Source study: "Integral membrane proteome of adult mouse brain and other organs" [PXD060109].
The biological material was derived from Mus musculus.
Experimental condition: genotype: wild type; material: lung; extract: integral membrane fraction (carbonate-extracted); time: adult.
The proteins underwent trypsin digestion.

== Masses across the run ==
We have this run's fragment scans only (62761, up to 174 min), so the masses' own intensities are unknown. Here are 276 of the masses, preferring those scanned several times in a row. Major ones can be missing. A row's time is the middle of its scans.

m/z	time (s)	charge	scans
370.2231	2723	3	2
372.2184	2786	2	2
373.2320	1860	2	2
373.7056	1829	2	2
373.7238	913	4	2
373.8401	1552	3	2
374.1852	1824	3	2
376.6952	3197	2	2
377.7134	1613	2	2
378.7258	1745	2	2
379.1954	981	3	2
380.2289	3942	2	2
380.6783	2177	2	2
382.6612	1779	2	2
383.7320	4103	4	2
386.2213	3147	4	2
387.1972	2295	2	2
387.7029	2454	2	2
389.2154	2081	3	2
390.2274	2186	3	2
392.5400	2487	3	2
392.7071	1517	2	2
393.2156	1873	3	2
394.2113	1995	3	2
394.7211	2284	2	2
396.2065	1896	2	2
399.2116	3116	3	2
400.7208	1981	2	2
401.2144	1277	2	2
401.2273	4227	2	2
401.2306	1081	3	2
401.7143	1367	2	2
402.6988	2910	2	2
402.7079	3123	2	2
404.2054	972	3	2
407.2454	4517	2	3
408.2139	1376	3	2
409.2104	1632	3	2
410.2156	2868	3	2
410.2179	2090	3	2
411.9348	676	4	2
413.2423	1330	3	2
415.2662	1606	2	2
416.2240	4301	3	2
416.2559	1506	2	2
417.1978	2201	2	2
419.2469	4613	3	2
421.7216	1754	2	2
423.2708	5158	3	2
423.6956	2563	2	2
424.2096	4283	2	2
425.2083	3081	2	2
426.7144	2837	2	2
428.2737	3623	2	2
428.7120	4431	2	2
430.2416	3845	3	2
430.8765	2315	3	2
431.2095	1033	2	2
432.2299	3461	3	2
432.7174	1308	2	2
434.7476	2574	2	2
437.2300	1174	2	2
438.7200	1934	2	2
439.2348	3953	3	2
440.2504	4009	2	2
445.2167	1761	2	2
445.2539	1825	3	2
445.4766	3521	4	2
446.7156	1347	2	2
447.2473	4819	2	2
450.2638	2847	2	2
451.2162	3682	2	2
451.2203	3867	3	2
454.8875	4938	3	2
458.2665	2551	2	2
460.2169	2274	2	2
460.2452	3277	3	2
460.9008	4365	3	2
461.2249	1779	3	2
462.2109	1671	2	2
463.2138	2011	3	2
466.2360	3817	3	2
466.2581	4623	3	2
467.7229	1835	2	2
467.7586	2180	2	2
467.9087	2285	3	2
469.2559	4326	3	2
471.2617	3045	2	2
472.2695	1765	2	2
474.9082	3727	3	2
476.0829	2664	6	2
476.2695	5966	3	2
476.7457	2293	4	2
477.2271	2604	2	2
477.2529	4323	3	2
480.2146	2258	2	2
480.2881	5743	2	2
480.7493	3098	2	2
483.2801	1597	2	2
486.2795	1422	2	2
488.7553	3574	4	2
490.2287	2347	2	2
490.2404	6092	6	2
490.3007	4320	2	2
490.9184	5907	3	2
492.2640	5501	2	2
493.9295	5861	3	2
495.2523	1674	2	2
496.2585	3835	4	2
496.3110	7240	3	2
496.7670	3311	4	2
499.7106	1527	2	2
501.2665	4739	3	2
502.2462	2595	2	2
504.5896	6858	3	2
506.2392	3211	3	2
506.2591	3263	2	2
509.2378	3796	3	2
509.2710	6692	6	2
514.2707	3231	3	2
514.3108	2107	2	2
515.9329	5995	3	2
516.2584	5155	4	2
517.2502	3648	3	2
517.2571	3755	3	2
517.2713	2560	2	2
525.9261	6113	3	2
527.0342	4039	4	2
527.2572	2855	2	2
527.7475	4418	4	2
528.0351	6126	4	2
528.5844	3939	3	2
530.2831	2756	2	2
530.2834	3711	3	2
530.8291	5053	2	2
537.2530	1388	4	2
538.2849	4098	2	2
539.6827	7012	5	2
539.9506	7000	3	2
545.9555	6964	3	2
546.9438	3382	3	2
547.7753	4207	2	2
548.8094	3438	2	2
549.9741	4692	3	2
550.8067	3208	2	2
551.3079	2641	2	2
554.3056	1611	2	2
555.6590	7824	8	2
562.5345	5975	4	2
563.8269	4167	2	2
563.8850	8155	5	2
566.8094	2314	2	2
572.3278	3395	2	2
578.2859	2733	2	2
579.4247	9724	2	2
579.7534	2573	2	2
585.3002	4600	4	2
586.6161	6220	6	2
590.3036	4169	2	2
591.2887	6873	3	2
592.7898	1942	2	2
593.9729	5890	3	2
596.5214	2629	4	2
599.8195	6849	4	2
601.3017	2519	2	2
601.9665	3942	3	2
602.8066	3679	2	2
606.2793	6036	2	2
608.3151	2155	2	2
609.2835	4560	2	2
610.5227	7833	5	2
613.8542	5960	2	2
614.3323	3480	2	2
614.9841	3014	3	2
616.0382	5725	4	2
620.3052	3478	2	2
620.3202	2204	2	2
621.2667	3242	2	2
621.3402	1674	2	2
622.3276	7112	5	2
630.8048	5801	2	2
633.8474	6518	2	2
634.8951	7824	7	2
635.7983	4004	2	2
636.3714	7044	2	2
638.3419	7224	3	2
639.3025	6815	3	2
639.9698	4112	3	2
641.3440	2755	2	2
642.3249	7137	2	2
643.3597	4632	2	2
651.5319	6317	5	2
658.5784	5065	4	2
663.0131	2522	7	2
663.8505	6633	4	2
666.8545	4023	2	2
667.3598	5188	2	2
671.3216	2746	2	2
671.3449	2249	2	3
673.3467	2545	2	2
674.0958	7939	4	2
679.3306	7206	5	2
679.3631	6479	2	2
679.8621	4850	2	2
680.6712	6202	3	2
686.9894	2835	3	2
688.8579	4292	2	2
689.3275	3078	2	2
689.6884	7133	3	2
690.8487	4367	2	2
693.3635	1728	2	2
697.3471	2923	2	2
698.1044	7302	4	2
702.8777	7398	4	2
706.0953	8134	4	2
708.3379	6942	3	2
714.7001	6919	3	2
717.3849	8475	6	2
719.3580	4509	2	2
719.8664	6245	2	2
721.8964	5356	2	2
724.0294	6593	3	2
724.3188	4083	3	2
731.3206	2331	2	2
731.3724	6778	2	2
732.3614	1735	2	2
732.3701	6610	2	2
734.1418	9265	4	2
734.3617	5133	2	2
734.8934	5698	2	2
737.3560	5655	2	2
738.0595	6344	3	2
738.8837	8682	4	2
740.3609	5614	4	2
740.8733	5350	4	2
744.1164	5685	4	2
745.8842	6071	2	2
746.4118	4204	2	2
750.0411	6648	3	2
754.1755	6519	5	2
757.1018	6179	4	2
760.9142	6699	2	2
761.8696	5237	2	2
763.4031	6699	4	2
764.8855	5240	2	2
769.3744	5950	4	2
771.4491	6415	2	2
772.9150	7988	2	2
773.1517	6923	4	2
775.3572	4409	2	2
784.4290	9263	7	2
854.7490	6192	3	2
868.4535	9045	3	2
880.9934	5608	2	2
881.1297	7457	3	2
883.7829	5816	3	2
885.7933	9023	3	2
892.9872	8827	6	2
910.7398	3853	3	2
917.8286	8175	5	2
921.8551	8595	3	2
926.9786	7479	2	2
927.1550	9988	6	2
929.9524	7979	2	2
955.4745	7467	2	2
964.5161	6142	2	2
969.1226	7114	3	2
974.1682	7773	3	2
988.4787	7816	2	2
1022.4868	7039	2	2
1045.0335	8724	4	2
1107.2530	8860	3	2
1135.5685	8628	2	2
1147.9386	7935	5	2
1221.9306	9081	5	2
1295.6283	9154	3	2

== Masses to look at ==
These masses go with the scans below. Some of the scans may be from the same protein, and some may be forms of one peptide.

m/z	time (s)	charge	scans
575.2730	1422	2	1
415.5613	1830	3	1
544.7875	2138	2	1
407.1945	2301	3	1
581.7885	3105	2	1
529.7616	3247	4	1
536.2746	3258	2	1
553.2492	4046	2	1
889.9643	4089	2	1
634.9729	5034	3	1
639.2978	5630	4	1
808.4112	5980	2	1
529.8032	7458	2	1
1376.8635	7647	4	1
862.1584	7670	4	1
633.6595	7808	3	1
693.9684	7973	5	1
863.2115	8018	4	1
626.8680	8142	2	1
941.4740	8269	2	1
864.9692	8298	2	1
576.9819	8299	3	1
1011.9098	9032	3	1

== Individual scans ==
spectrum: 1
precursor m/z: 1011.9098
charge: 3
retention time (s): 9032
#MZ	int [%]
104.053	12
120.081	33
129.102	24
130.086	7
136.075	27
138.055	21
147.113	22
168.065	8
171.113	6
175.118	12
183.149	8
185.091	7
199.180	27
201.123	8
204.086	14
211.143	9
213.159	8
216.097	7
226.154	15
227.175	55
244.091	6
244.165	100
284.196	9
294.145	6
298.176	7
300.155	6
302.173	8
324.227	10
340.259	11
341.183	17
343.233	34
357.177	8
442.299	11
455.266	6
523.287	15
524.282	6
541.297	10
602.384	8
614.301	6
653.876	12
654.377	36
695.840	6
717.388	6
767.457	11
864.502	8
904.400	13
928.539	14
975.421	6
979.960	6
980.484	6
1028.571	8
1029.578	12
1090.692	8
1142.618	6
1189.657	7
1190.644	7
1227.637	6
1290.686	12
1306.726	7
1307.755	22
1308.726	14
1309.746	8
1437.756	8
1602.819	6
Top candidate: LLLPTAASLPLLMVYFTNFGNTTIVVPK (90%)
Source protein: UDP-N-acetylglucosamine--dolichyl-phosphate N-acetylglucosaminephosphotransferase (Dpagt1, P42867)
Ion assignments: y1 (147.113), y2 (244.165), y3 (343.233), y4 (442.299), y9 (928.539), y11 (1189.657), y12 (1290.686), y13 (1437.756), b2 (227.175), b3 (340.259), b8 (767.457), b11 (1090.692), y1-H2O (129.102), y1-NH3 (130.086), y2-H2O (226.154), a2 (199.180), internal LP-CO (183.149), internal SL (201.123), internal LP (211.143), internal IV (213.159), internal TN (216.097), internal SLP (298.176), internal LLP (324.227), internal PTAA (341.183), internal PLLM (455.266), internal PTAASL (541.297), imm(M) (104.053), imm(F) (120.081), imm(Y) (136.075)

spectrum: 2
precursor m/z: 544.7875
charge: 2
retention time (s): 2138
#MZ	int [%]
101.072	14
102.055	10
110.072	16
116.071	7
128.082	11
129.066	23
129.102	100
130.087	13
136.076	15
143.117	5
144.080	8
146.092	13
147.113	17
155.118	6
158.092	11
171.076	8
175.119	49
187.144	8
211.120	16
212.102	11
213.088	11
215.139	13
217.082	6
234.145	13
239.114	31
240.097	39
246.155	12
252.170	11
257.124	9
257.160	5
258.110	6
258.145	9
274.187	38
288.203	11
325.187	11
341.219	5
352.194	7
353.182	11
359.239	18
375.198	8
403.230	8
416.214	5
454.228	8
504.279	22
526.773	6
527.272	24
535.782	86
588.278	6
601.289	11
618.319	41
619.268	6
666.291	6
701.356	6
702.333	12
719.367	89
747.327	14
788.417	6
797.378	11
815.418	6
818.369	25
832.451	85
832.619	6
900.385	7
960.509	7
Top candidate: QQLTNTEVR (99%)
Source protein: Dynamin-like GTPase OPA1, mitochondrial (Opa1, P58281)
Ion assignments: y1 (175.119), y2 (274.187), y3 (403.230), y4 (504.279), y5 (618.319), y6 (719.367), y7 (832.451), y8 (960.509), b2 (257.124), y1-NH3 (158.092), y2-NH3 (257.160), y5-NH3 (601.289), y6-H2O (701.356), y6-NH3 (702.333), y7-NH3 (815.418), b2-H2O (239.114), b2-NH3 (240.097), b3-H2O (352.194), b3-NH3 (353.182), b4-NH3 (454.228), b7-H2O (797.378), a1 (101.072), prec-H2O^2+ (535.782), internal LT-CO (187.144), internal LT (215.139), imm(E) (102.055)

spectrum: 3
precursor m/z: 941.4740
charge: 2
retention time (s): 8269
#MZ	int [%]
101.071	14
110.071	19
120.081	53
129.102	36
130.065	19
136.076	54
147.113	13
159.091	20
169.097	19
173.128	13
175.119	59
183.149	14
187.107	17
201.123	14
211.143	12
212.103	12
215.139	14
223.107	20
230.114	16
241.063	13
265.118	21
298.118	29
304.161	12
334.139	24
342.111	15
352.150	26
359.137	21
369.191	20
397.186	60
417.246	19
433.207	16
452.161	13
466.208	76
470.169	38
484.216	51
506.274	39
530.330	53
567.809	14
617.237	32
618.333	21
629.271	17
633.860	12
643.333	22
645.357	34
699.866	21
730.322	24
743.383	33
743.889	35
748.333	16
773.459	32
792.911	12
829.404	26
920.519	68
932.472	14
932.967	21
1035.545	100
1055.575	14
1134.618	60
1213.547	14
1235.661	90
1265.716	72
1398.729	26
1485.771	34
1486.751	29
Top candidate: [-17.0265]-QWVSYTVDFKDILER (99%)
Source protein: Sortilin (Sort1, Q6PHU5)
Ion assignments: y1 (175.119), y2 (304.161), y3 (417.246), y4 (530.330), y5 (645.357), y6 (773.459), y7 (920.519), y8 (1035.545), y9 (1134.618), y9^2+ (567.809), y10 (1235.661), y10^2+ (618.333), y11 (1398.729), y11^2+ (699.866), y12 (1485.771), y12^2+ (743.383), y13^2+ (792.911), b2 (298.118), b3 (397.186), b4 (484.216), b6 (748.333), b4-H2O (466.208), b5-H2O (629.271), b6-H2O (730.322), a3 (369.191), prec-H2O^2+ (932.472), prec-NH3^2+ (932.967), internal VS-H2O (169.097), internal TV-CO (173.128), internal VS (187.107), internal TV (201.123), internal YT (265.118), internal SYT-H2O (334.139), internal SYT (352.150), imm(Q) (101.071), imm(F) (120.081), imm(Y) (136.076), imm(W) (159.091), y12^2+ 13C (743.889)

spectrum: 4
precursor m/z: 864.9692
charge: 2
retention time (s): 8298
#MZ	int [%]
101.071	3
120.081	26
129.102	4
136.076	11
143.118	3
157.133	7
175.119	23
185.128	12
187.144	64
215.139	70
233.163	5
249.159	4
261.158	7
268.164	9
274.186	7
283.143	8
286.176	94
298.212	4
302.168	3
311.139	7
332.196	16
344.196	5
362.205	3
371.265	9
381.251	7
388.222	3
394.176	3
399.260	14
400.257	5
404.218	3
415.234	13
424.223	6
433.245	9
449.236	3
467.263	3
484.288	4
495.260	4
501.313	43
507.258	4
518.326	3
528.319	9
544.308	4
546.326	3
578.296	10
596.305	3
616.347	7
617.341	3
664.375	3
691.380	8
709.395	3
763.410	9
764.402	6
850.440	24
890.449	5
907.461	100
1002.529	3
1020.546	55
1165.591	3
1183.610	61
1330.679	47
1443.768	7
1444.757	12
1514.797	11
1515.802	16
Top candidate: TIALFYLGSFDNIVR (99%)
Source protein: 3-ketodihydrosphingosine reductase (Kdsr, Q6GV12)
Ion assignments: y1 (175.119), y2 (274.186), y4 (501.313), y5 (616.347), y6 (763.410), y7 (850.440), y8 (907.461), y9 (1020.546), y10 (1183.610), y11 (1330.679), y12 (1443.768), y13 (1514.797), b2 (215.139), b3 (286.176), b4 (399.260), b5 (546.326), b6 (709.395), y4-NH3 (484.288), y9-H2O (1002.529), y10-H2O (1165.591), b3-H2O (268.164), b4-H2O (381.251), b5-H2O (528.319), b6-H2O (691.380), a2 (187.144), a4 (371.265), internal IA-CO (157.133), internal IA (185.128), internal LF-CO (233.163), internal LF (261.158), internal FY-CO (283.143), internal IAL (298.212), internal FY (311.139), internal ALF (332.196), internal LFY (424.223), internal ALFY (495.260), imm(F) (120.081), imm(Y) (136.076), y13 13C (1515.802)

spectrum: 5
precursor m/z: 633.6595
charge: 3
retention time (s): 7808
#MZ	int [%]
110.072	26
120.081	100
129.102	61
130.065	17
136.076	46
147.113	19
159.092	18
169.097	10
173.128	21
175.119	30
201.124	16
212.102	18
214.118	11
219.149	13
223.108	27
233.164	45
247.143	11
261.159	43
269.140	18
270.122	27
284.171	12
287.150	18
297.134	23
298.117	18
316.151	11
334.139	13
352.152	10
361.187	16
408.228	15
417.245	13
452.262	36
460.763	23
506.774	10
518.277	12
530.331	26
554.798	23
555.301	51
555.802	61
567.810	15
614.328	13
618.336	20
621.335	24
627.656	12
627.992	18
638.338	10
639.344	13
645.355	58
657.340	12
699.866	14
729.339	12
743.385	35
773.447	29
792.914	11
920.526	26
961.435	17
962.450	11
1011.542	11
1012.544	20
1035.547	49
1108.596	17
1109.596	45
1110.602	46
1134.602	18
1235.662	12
Against scan 3, this peptide measures about 17.02 Da heavier. Shared peaks include scan 3's y8, y9, y9^2+, y10, y10^2+, y11^2+, y12^2+ and y13^2+.
Top candidate: QWVSYTVDFKDILER (99%)
Source protein: Sortilin (Sort1, Q6PHU5)
Ion assignments: y1 (175.119), y3 (417.245), y4 (530.331), y5 (645.355), y6 (773.447), y7 (920.526), y7^2+ (460.763), y8 (1035.547), y8^2+ (518.277), y9 (1134.602), y9^2+ (567.810), y10 (1235.662), y10^2+ (618.336), y11^2+ (699.866), y12^2+ (743.385), y13^2+ (792.914), b2-H2O (297.134), b2-NH3 (298.117), b8-H2O (961.435), a2 (287.150), prec-H2O^3+ (627.656), internal TV-CO (173.128), internal TV (201.124), internal TVD (316.151), internal SYT-H2O (334.139), internal SYT (352.152), imm(F) (120.081), imm(Y) (136.076), imm(W) (159.092), prec-H2O^3+ 13C (627.992)

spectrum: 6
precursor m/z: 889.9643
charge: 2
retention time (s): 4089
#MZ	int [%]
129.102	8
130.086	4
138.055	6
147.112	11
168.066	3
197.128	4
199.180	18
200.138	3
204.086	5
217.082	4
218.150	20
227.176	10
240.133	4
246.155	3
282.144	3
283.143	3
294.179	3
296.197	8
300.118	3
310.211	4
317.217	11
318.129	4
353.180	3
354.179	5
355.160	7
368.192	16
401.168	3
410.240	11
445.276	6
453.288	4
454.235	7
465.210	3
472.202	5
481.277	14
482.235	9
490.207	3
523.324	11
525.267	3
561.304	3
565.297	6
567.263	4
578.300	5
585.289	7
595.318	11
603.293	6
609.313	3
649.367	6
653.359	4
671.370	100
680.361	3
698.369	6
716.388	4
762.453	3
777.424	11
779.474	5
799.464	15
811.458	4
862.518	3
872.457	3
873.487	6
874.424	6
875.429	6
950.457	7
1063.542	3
Top candidate: LISETTAIC[+47.9847]KPEQVAK (90%)
Source protein: 3-ketodihydrosphingosine reductase (Kdsr, Q6GV12)
Ion assignments: y1 (147.112), y2 (218.150), y3 (317.217), y4 (445.276), y6 (671.370), y7 (799.464), y8 (950.457), y9 (1063.542), b2 (227.176), y1-H2O (129.102), y1-NH3 (130.086), y2-H2O (200.138), y6-H2O (653.359), y11-H2O^2+ (609.313), b3-H2O (296.197), b7-H2O (698.369), b8-H2O (811.458), a2 (199.180), internal SE (217.082), internal SET-H2O (300.118), internal SET (318.129), internal PEQ (355.160), internal PEQVA (525.267)

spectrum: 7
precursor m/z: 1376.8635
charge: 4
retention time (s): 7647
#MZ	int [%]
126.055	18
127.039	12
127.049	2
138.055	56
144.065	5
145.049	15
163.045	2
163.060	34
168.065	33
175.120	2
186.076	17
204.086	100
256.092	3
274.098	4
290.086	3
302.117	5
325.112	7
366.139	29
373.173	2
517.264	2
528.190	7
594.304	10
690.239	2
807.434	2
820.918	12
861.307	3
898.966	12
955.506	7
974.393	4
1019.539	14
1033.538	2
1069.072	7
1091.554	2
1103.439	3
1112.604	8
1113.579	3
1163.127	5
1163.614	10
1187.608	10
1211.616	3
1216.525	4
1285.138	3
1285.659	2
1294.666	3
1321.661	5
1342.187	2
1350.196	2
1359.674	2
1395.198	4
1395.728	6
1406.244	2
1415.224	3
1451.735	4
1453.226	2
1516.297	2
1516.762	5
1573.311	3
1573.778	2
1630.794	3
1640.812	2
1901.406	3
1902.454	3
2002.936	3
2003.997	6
Top candidate: GSEVEDEDLELFN[+1702.5813]TSVQLRPPSTAPGPETAAFIER (90%)
Source protein: ER membrane protein complex subunit 10 (Emc10, Q3TAS6)
Ion assignments: y1 (175.120), y7 (807.434), y9 (1033.538), y9^2+ (517.264), y11 (1187.608), y11^2+ (594.304), y13 (1359.674), y16 (1640.812), y16^2+ (820.918), y17^2+ (898.966), y18^2+ (955.506), y19^2+ (1019.539), y20^2+ (1069.072), y21^2+ (1112.604), y22^2+ (1163.127), y25^2+ (1350.196), b3 (274.098), b4 (373.173), b8 (861.307), b9 (974.393), b10 (1103.439), b11 (1216.525), y23-NH3^2+ (1211.616), y24-NH3^2+ (1285.138), y26-NH3^2+ (1406.244), b2-H2O (127.049), b3-H2O (256.092), HexNAc fragment (138.055), HexNAc fragment (144.065), HexNAc-2H2O (168.065), HexNAc-H2O (186.076), HexNAc (204.086), HexHexNAc (366.139), Hex2HexNAc (528.190), Y0^2+ (1901.406), Y1^2+ (2002.936)

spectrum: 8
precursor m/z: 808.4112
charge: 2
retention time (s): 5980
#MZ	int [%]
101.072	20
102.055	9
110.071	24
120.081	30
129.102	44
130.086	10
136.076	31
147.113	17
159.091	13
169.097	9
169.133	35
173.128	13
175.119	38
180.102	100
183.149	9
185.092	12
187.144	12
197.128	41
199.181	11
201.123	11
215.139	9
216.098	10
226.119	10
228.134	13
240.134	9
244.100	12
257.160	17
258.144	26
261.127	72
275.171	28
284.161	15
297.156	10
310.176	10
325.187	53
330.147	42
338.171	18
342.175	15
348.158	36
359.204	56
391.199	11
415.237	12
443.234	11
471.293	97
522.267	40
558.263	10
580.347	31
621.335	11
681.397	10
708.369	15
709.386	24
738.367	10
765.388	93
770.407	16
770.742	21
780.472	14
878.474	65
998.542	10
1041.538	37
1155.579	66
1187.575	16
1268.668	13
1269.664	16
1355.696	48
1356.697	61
Top candidate: LM[+15.9949]SINYLGSVYPSR (99%)
Source protein: 3-ketodihydrosphingosine reductase (Kdsr, Q6GV12)
Ion assignments: y1 (175.119), y3 (359.204), y4 (522.267), y5 (621.335), y6 (708.369), y7 (765.388), y8 (878.474), y9 (1041.538), y10 (1155.579), y11 (1268.668), y12 (1355.696), b2 (261.127), b3 (348.158), y3-NH3 (342.175), b2-CH4SO (197.128), b3-CH4SO (284.161), b3-H2O (330.147), b4-H2O (443.234), b5-NH3 (558.263), internal SI-CO (173.128), internal PS (185.092), internal SI (201.123), internal IN (228.134), internal LGS-H2O (240.134), internal LGS (258.144), internal INY (391.199), imm(Y) (136.076), y11 13C (1269.664), y12 13C (1356.697)

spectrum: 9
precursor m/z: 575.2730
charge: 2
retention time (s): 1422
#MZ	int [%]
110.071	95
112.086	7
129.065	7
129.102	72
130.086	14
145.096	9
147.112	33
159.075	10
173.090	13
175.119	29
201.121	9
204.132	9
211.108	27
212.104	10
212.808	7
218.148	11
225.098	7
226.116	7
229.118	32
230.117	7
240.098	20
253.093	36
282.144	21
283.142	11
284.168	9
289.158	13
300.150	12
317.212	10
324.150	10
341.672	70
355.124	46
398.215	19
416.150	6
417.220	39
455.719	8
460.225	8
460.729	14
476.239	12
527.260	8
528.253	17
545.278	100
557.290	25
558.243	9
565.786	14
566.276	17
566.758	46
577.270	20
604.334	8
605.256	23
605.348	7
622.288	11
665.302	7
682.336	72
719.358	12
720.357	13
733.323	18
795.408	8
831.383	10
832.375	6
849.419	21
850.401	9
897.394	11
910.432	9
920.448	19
Top candidate: GLEEVSSEGSR (40%); else other (60%)
Source protein: Basement membrane-specific heparan sulfate proteoglycan core protein (Hspg2, Q3UHH3), if the peptide is right
Ion assignments: y1 (175.119), y6 (622.288), y8 (850.401), b8 (831.383), y6-NH3 (605.256), b3-H2O (282.144), prec-H2O^2+ (566.276)

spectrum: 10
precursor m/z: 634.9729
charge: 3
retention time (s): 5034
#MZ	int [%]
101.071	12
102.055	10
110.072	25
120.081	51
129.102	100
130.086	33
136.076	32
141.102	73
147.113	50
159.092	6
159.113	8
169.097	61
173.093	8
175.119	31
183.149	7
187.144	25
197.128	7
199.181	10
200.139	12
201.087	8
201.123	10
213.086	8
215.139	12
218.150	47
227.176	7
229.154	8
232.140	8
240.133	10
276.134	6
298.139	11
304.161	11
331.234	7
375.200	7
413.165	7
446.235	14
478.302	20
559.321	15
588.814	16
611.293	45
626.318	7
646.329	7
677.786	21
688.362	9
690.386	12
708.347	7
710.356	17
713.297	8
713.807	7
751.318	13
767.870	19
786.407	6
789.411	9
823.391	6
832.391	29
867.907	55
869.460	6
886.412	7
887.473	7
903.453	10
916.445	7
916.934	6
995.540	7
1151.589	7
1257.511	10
Top candidate: APAEDQDC[+57.0215]GRLPDFIAK (99%)
Source protein: Sortilin (Sort1, Q6PHU5)
Ion assignments: y1 (147.113), y2 (218.150), y3 (331.234), y4 (478.302), y6 (690.386), y10^2+ (588.814), y11^2+ (646.329), y12^2+ (710.356), y13^2+ (767.870), y14^2+ (832.391), y15^2+ (867.907), y16^2+ (916.445), y16^3+ (611.293), b2 (169.097), b3 (240.133), y1-H2O (129.102), y1-NH3 (130.086), y2-H2O (200.139), y2-NH3 (201.123), y14-H2O^2+ (823.391), a2 (141.102), internal AE-CO (173.093), internal AE (201.087), internal PD (213.086), internal PAE (298.139), internal PAED (413.165), imm(Q) (101.071), imm(E) (102.055), imm(F) (120.081)

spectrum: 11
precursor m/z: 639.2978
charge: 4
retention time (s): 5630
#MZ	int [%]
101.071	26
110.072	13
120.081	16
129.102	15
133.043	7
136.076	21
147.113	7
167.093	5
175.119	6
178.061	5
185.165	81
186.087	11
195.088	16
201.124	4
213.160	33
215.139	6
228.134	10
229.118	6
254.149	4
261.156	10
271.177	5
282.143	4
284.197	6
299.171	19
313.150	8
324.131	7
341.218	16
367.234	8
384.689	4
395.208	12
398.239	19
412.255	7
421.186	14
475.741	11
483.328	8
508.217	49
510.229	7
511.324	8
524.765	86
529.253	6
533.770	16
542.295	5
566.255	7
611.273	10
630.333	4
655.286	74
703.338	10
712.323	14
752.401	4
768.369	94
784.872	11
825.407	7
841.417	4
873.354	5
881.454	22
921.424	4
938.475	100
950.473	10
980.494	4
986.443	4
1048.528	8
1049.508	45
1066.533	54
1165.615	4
Top candidate: GHELEFC[+57.0215]LYGKEEHLTTN[+0.9840]GYR (99%)
Source protein: Sortilin (Sort1, Q6PHU5)
Ion assignments: y1 (175.119), y3 (395.208), y4 (510.229), y5 (611.273), y6 (712.323), y7 (825.407), y12^2+ (703.338), y13^2+ (784.872), y14^2+ (841.417), y15^2+ (921.424), b2 (195.088), b3 (324.131), b5 (566.255), b7 (873.354), b8 (986.443), a2 (167.093), imm(H) (110.072), imm(F) (120.081), imm(C(cam)) (133.043), imm(Y) (136.076)

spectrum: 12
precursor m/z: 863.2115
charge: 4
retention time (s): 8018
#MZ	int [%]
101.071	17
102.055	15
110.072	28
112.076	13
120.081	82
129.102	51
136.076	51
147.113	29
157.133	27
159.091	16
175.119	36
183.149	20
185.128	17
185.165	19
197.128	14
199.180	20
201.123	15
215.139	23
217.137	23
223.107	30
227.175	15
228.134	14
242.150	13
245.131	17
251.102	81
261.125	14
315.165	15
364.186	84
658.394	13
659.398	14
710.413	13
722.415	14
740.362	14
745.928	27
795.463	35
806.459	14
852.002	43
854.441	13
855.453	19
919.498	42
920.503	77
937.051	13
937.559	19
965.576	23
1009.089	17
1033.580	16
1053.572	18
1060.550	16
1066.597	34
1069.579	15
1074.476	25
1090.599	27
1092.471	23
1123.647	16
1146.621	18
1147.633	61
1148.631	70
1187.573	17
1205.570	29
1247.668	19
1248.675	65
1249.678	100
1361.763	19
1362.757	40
Top candidate: MLEGPHYYTILDSGGIIVAIEHSNRPINVIK (90%)
Source protein: Sortilin (Sort1, Q6PHU5)
Ion assignments: y1 (147.113), y12^2+ (710.413), y13^2+ (745.928), y14^2+ (795.463), y15^2+ (852.002), y17^2+ (937.051), y18^2+ (965.576), y19^2+ (1009.089), y20^2+ (1066.597), b2 (245.131), b9 (1092.471), b10 (1205.570), y1-H2O (129.102), b9-H2O (1074.476), b10-H2O (1187.573), a2 (217.137), internal GGI (228.134), internal SGGI (315.165), imm(E) (102.055), imm(H) (110.072), imm(Y) (136.076), y17^2+ 13C (937.559)
Probably mixed in: SYIITGGLGGFGLELAR, charge 2, m/z 862.47; its peaks: y1 (175.119), b2 (251.102), b3 (364.186), y6 (658.394), y9 (919.498), y12 (1146.621)

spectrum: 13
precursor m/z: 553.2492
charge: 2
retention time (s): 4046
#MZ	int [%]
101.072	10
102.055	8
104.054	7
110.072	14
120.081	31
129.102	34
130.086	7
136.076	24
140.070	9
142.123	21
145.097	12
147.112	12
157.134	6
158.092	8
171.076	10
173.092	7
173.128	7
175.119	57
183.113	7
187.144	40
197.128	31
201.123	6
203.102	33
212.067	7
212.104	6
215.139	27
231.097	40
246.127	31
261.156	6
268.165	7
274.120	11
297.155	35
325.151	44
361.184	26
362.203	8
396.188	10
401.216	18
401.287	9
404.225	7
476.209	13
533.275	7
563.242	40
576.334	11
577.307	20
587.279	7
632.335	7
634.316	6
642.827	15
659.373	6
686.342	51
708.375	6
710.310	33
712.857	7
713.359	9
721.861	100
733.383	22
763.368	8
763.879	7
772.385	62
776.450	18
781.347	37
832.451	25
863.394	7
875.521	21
Top candidate: none found

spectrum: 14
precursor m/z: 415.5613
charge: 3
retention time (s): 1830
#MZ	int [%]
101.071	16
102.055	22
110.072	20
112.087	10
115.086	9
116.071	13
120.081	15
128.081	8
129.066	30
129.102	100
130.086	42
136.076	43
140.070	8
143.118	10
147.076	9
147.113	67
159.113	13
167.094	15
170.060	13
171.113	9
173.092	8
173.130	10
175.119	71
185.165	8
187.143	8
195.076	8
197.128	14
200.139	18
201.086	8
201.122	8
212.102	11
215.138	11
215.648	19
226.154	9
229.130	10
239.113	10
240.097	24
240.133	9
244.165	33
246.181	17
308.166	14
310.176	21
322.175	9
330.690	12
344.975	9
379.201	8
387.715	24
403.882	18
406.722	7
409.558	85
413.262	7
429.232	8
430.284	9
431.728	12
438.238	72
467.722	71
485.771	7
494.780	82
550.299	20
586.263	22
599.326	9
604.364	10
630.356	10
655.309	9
Top candidate: QQLTNTEVRR (99%)
Source protein: Dynamin-like GTPase OPA1, mitochondrial (Opa1, P58281)
Ion assignments: y1 (175.119), y3 (430.284), y3^2+ (215.648), y5^2+ (330.690), y6^2+ (387.715), y7^2+ (438.238), y8^2+ (494.780), y3-NH3 (413.262), y5-NH3^2+ (322.175), y6-NH3^2+ (379.201), y7-H2O^2+ (429.232), y8-H2O^2+ (485.771), y9-NH3^2+ (550.299), b2-H2O (239.113), b2-NH3 (240.097), a1 (101.071), a2 (229.130), prec-H2O^3+ (409.558), imm(E) (102.055), imm(R-NH3) (112.087)

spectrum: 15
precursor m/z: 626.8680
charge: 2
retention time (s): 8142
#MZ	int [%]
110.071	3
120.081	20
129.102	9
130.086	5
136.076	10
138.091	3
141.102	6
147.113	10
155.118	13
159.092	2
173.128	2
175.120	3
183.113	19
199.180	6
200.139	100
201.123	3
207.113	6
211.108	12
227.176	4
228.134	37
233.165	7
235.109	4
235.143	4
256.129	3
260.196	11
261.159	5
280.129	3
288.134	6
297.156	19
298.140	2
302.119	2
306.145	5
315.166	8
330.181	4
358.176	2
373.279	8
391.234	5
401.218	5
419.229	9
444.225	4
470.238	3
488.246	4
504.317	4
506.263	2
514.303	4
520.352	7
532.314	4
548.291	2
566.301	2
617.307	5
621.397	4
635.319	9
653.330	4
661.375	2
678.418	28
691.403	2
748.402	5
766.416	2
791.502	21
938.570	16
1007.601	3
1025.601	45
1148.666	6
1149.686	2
Top candidate: NLSFLGTFILK (99%)
Source protein: UDP-N-acetylglucosamine--dolichyl-phosphate N-acetylglucosaminephosphotransferase (Dpagt1, P42867)
Ion assignments: y1 (147.113), y2 (260.196), y3 (373.279), y4 (520.352), y5 (621.397), y6 (678.418), y7 (791.502), y8 (938.570), y9 (1025.601), b2 (228.134), b3 (315.166), y1-H2O (129.102), y1-NH3 (130.086), y9-H2O (1007.601), b2-NH3 (211.108), b3-H2O (297.156), b3-NH3 (298.140), b4-H2O (444.225), a2 (200.139), internal LS-CO (173.128), internal LS-H2O (183.113), internal IL-CO (199.180), internal LS (201.123), internal SF-CO (207.113), internal IL (227.176), internal FL-CO (233.165), internal SF (235.109), internal FL (261.159), internal GTF-H2O (288.134), internal GTF (306.145), internal FLGT (419.229), imm(F) (120.081)

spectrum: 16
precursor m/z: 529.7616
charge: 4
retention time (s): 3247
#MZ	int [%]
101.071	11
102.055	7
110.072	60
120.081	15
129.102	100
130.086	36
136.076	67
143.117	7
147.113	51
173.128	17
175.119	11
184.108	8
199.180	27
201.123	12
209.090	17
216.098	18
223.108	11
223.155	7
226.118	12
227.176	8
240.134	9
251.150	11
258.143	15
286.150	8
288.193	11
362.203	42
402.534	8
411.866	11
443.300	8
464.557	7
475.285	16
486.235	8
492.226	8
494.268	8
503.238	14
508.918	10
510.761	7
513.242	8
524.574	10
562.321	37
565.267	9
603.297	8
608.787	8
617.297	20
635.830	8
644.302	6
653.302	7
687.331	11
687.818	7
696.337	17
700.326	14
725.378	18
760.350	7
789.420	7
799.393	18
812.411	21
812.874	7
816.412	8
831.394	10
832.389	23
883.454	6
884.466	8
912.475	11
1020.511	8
Top candidate: NKNEC[+57.0215]SLHIHASYSISQK (99%)
Source protein: Sortilin (Sort1, Q6PHU5)
Ion assignments: y1 (147.113), y3 (362.203), y4 (475.285), y5 (562.321), y6 (725.378), y7 (812.411), y8 (883.454), y9 (1020.511), y9^2+ (510.761), y11^2+ (635.830), b4 (486.235), b8^2+ (492.226), b10^2+ (617.297), b10^3+ (411.866), b12^2+ (696.337), b12^3+ (464.557), y1-H2O (129.102), y1-NH3 (130.086), y2-NH3 (258.143), b2-NH3 (226.118), b10-NH3^2+ (608.787), b11-NH3^2+ (644.302), b12-H2O^2+ (687.331), b12-NH3^2+ (687.818), b14-NH3^2+ (812.874), internal SL-CO (173.128), internal SL (201.123), internal SQ (216.098), internal LH-CO (223.155), internal LH (251.150), imm(Q) (101.071), imm(E) (102.055), imm(H) (110.072), imm(Y) (136.076)

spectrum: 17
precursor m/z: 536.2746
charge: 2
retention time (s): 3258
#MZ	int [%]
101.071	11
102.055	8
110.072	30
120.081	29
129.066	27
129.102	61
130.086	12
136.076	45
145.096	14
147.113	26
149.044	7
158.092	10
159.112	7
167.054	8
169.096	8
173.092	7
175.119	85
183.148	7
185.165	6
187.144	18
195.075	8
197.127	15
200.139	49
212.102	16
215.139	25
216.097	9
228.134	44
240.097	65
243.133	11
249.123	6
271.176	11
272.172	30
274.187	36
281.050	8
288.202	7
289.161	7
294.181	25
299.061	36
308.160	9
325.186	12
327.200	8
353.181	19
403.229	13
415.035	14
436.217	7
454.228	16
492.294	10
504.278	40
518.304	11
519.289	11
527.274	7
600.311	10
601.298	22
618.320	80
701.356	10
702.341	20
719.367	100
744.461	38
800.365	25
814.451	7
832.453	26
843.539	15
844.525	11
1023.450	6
Relative to scan 2, the neutral mass is about 17.03 Da lighter. Recurring here: scan 2's y1, y2, y3, y4, y5, y6 and y7. Shifted by that mass: that scan's b2 to 240.097.
Top candidate: [-17.0265]-QQLTNTEVR (99%)
Source protein: Dynamin-like GTPase OPA1, mitochondrial (Opa1, P58281)
Ion assignments: y1 (175.119), y2 (274.187), y3 (403.229), y4 (504.278), y5 (618.320), y6 (719.367), y7 (832.453), b2 (240.097), b3 (353.181), b4 (454.228), y1-NH3 (158.092), y5-H2O (600.311), y5-NH3 (601.298), y6-H2O (701.356), y6-NH3 (702.341), b4-H2O (436.217), a2 (212.102), a3 (325.186), prec-H2O^2+ (527.274), internal LT-CO (187.144), internal LT-H2O (197.127), internal LT (215.139), internal TN (216.097), imm(Q) (101.071), imm(E) (102.055)

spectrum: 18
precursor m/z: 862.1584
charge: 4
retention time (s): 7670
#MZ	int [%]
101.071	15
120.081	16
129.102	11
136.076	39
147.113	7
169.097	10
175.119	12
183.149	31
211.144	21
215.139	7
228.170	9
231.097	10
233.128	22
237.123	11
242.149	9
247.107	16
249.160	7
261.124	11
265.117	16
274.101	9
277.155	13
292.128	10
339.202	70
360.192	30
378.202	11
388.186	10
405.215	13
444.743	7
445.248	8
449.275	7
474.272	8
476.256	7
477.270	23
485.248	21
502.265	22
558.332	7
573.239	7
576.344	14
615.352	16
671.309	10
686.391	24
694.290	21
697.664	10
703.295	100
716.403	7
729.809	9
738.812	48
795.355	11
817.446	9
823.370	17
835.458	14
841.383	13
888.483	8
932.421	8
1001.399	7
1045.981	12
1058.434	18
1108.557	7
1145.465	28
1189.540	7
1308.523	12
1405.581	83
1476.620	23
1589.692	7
Top candidate: unassigned

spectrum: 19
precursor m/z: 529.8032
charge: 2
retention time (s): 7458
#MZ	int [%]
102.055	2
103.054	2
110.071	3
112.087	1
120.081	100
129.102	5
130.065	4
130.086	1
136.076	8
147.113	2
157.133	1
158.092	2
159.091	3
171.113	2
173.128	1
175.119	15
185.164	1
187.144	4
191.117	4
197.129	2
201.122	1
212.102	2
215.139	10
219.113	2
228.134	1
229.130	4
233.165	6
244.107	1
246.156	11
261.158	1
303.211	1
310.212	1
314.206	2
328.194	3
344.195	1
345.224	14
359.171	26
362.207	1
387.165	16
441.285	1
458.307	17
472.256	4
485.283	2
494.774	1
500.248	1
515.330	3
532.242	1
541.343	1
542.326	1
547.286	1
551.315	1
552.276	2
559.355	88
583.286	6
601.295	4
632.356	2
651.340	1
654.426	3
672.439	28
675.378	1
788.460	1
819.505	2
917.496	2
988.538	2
Top candidate: [-17.0265]-QGAFITLVAR (99%)
Source protein: 3-ketodihydrosphingosine reductase (Kdsr, Q6GV12)
Ion assignments: y1 (175.119), y2 (246.156), y3 (345.224), y4 (458.307), y5 (559.355), y6 (672.439), y7 (819.505), b4 (387.165), b5 (500.248), b6 (601.295), y1-NH3 (158.092), y2-NH3 (229.130), y3-NH3 (328.194), y4-NH3 (441.285), y5-H2O (541.343), y5-NH3 (542.326), y6-H2O (654.426), b6-H2O (583.286), a3 (212.102), a4 (359.171), a5 (472.256), internal VA (171.113), internal IT-CO (187.144), internal AF-CO (191.117), internal IT-H2O (197.129), internal IT (215.139), internal AF (219.113), internal FI-CO (233.165), internal FI (261.158), internal TLV (314.206), internal FIT-H2O (344.195), internal FIT (362.207), imm(R-NH3) (112.087), imm(F) (120.081)

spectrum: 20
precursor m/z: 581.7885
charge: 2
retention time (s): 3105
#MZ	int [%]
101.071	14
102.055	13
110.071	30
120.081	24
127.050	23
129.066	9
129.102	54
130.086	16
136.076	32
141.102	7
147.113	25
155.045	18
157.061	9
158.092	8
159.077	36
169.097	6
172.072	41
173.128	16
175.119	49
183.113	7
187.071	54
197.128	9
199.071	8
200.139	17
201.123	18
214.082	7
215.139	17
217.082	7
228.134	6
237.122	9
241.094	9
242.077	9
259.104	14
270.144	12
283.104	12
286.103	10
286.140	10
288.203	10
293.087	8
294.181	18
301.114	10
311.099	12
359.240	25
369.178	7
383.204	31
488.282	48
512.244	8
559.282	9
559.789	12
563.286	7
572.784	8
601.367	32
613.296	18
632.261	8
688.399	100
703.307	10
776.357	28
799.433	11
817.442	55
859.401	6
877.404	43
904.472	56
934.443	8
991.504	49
Top candidate: GNSSESIEAIR (99%)
Source protein: Dynamin-like GTPase OPA1, mitochondrial (Opa1, P58281)
Ion assignments: y1 (175.119), y2 (288.203), y3 (359.240), y4 (488.282), y5 (601.367), y6 (688.399), y7 (817.442), y8 (904.472), y9 (991.504), b2 (172.072), b3 (259.104), y1-NH3 (158.092), y7-H2O (799.433), b2-NH3 (155.045), b3-H2O (241.094), b3-NH3 (242.077), prec-H2O^2+ (572.784), internal SI-CO (173.128), internal SI-H2O (183.113), internal SE-H2O (199.071), internal SI (201.123), internal SE (217.082), imm(E) (102.055)

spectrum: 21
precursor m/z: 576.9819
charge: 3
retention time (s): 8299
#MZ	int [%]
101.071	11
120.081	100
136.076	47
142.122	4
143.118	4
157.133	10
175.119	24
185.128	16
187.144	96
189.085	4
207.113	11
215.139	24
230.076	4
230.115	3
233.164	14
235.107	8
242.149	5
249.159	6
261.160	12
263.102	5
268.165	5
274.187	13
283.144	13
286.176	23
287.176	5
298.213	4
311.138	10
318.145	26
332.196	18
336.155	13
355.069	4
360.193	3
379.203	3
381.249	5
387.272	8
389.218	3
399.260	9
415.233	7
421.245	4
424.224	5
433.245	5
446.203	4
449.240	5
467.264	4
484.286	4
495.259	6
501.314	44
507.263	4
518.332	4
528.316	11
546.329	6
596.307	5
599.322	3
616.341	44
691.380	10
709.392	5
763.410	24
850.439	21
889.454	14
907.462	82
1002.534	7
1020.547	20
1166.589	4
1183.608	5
The same neutral mass as scan 4, at another charge and at about the same time. Recurring here: that scan's y2, y4, y5, y6, y7, y8, y9 and y10.
Top candidate: TIALFYLGSFDNIVR (99%)
Source protein: 3-ketodihydrosphingosine reductase (Kdsr, Q6GV12)
Ion assignments: y1 (175.119), y2 (274.187), y3 (387.272), y4 (501.314), y5 (616.341), y6 (763.410), y7 (850.439), y8 (907.462), y9 (1020.547), y10 (1183.608), b2 (215.139), b3 (286.176), b4 (399.260), b5 (546.329), b6 (709.392), y4-NH3 (484.286), y8-H2O (889.454), y9-H2O (1002.534), y10-NH3 (1166.589), b3-H2O (268.165), b4-H2O (381.249), b5-H2O (528.316), b6-H2O (691.380), a2 (187.144), a5 (518.332), internal IA-CO (157.133), internal IA (185.128), internal SF-CO (207.113), internal DN (230.076), internal LF-CO (233.164), internal SF (235.107), internal LF (261.160), internal FD (263.102), internal FY-CO (283.144), internal IAL (298.213), internal FY (311.138), internal ALF (332.196), internal LFY (424.224), internal ALFY (495.259), imm(F) (120.081), imm(Y) (136.076)

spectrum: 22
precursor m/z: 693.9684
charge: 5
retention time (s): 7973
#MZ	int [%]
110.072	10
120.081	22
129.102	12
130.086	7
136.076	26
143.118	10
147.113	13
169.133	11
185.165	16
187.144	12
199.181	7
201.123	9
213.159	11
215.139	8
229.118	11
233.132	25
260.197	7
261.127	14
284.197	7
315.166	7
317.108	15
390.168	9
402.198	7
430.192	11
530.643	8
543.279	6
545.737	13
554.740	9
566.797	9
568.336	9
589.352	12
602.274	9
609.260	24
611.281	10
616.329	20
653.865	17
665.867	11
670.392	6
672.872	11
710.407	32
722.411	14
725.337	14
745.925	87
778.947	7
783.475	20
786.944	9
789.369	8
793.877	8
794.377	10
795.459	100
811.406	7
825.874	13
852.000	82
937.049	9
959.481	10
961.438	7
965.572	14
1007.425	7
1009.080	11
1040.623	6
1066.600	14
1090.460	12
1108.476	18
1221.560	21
Compared with scan 12, the neutral mass is about 15.99 Da heavier. Shared peaks include that scan's y12^2+, y13^2+, y14^2+, y15^2+, y17^2+, y18^2+, y19^2+ and y20^2+. Shifted by that mass: that scan's b2 to 261.127, b9 to 1108.476, b10 to 1221.560.
Top candidate: M[+15.9949]LEGPHYYTILDSGGIIVAIEHSNRPINVIK (99%)
Source protein: Sortilin (Sort1, Q6PHU5)
Ion assignments: y1 (147.113), y2 (260.197), y9 (1040.623), y11^2+ (653.865), y12^2+ (710.407), y13^2+ (745.925), y14^2+ (795.459), y14^3+ (530.643), y15^2+ (852.000), y15^3+ (568.336), y17^2+ (937.049), y18^2+ (965.572), y19^2+ (1009.080), y20^2+ (1066.600), b2 (261.127), b3 (390.168), b8 (1007.425), b9 (1108.476), b9^2+ (554.740), b10 (1221.560), b10^2+ (611.281), b12^2+ (725.337), b15^2+ (825.874), y1-H2O (129.102), y1-NH3 (130.086), y14-NH3^2+ (786.944), b9-H2O (1090.460), b9-H2O^2+ (545.737), b10-H2O^2+ (602.274), a2 (233.132), internal IV-CO (185.165), internal TI-CO (187.144), internal LD-CO (201.123), internal IV (213.159), internal TI (215.139), internal LD (229.118), internal GII (284.197), internal SGGI (315.166), internal DSGG (317.108), imm(H) (110.072), imm(Y) (136.076)

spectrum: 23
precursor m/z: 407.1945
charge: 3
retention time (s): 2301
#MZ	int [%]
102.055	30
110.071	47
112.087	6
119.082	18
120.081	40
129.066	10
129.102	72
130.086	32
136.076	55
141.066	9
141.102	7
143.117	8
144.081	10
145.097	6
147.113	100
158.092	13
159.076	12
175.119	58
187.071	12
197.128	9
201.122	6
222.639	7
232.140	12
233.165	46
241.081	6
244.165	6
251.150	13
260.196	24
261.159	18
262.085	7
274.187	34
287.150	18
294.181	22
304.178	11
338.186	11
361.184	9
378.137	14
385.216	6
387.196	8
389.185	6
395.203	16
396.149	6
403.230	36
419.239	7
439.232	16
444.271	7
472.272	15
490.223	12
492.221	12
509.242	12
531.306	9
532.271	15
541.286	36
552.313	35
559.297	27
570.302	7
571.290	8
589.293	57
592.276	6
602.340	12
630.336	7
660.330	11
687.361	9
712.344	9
Top candidate: EEHLTTNGYR (99%)
Source protein: Sortilin (Sort1, Q6PHU5)
Ion assignments: y1 (175.119), y2 (338.186), y3 (395.203), b3 (396.149), b4 (509.242), y1-NH3 (158.092), y4-NH3 (492.221), b2-H2O (241.081), b3-H2O (378.137), b5-H2O (592.276), a1 (102.055), imm(H) (110.071), imm(R-NH3) (112.087), imm(Y) (136.076)

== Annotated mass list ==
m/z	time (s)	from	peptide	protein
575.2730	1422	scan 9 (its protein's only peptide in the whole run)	GLEEVSSEGSR (only a guess)	Hspg2, if the peptide is right (rests on one peptide)
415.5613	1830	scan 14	QQLTNTEVRR	Opa1
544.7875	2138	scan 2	QQLTNTEVR	Opa1
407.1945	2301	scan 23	EEHLTTNGYR	Sort1
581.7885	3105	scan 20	GNSSESIEAIR	Opa1
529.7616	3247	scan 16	NKNEC[+57.0215]SLHIHASYSISQK	Sort1
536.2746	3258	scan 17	[-17.0265]-QQLTNTEVR	Opa1
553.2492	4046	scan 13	unknown	-
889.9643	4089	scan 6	LISETTAIC[+47.9847]KPEQVAK	Kdsr
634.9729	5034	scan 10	APAEDQDC[+57.0215]GRLPDFIAK	Sort1
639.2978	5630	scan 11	GHELEFC[+57.0215]LYGKEEHLTTN[+0.9840]GYR	Sort1
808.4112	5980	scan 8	LM[+15.9949]SINYLGSVYPSR	Kdsr
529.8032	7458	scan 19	[-17.0265]-QGAFITLVAR	Kdsr
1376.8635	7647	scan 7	GSEVEDEDLELFN[+1702.5813]TSVQLRPPSTAPGPETAAFIER	Emc10
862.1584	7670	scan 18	unknown	-
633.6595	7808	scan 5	QWVSYTVDFKDILER	Sort1
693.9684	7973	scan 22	M[+15.9949]LEGPHYYTILDSGGIIVAIEHSNRPINVIK	Sort1
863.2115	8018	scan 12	MLEGPHYYTILDSGGIIVAIEHSNRPINVIK	Sort1
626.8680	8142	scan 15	NLSFLGTFILK	Dpagt1
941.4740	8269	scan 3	[-17.0265]-QWVSYTVDFKDILER	Sort1
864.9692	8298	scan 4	TIALFYLGSFDNIVR	Kdsr
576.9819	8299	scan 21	TIALFYLGSFDNIVR	Kdsr
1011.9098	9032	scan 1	LLLPTAASLPLLMVYFTNFGNTTIVVPK	Dpagt1

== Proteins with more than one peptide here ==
- Scans 1 and 15: 2 peptides of UDP-N-acetylglucosamine--dolichyl-phosphate N-acetylglucosaminephosphotransferase (Dpagt1, P42867). These scans cover residues 128-155 and 327-337 of its 410 residues.
- Scans 2, 14, 17 and 20: 3 peptides of Dynamin-like GTPase OPA1, mitochondrial (Opa1, P58281). These scans cover residues 506-516 and 896-905 of its 960 residues.
- Scans 3, 5, 10, 11, 12, 16, 22 and 23: 6 peptides of Sortilin (Sort1, Q6PHU5). These scans cover residues 77-93, 452-469, 516-546, 594-608 and 694-714 of its 825 residues.
- Scans 4, 6, 8, 19 and 21: 4 peptides of 3-ketodihydrosphingosine reductase (Kdsr, Q6GV12). These scans cover residues 55-64, 141-154, 237-252 and 302-316 of its 332 residues.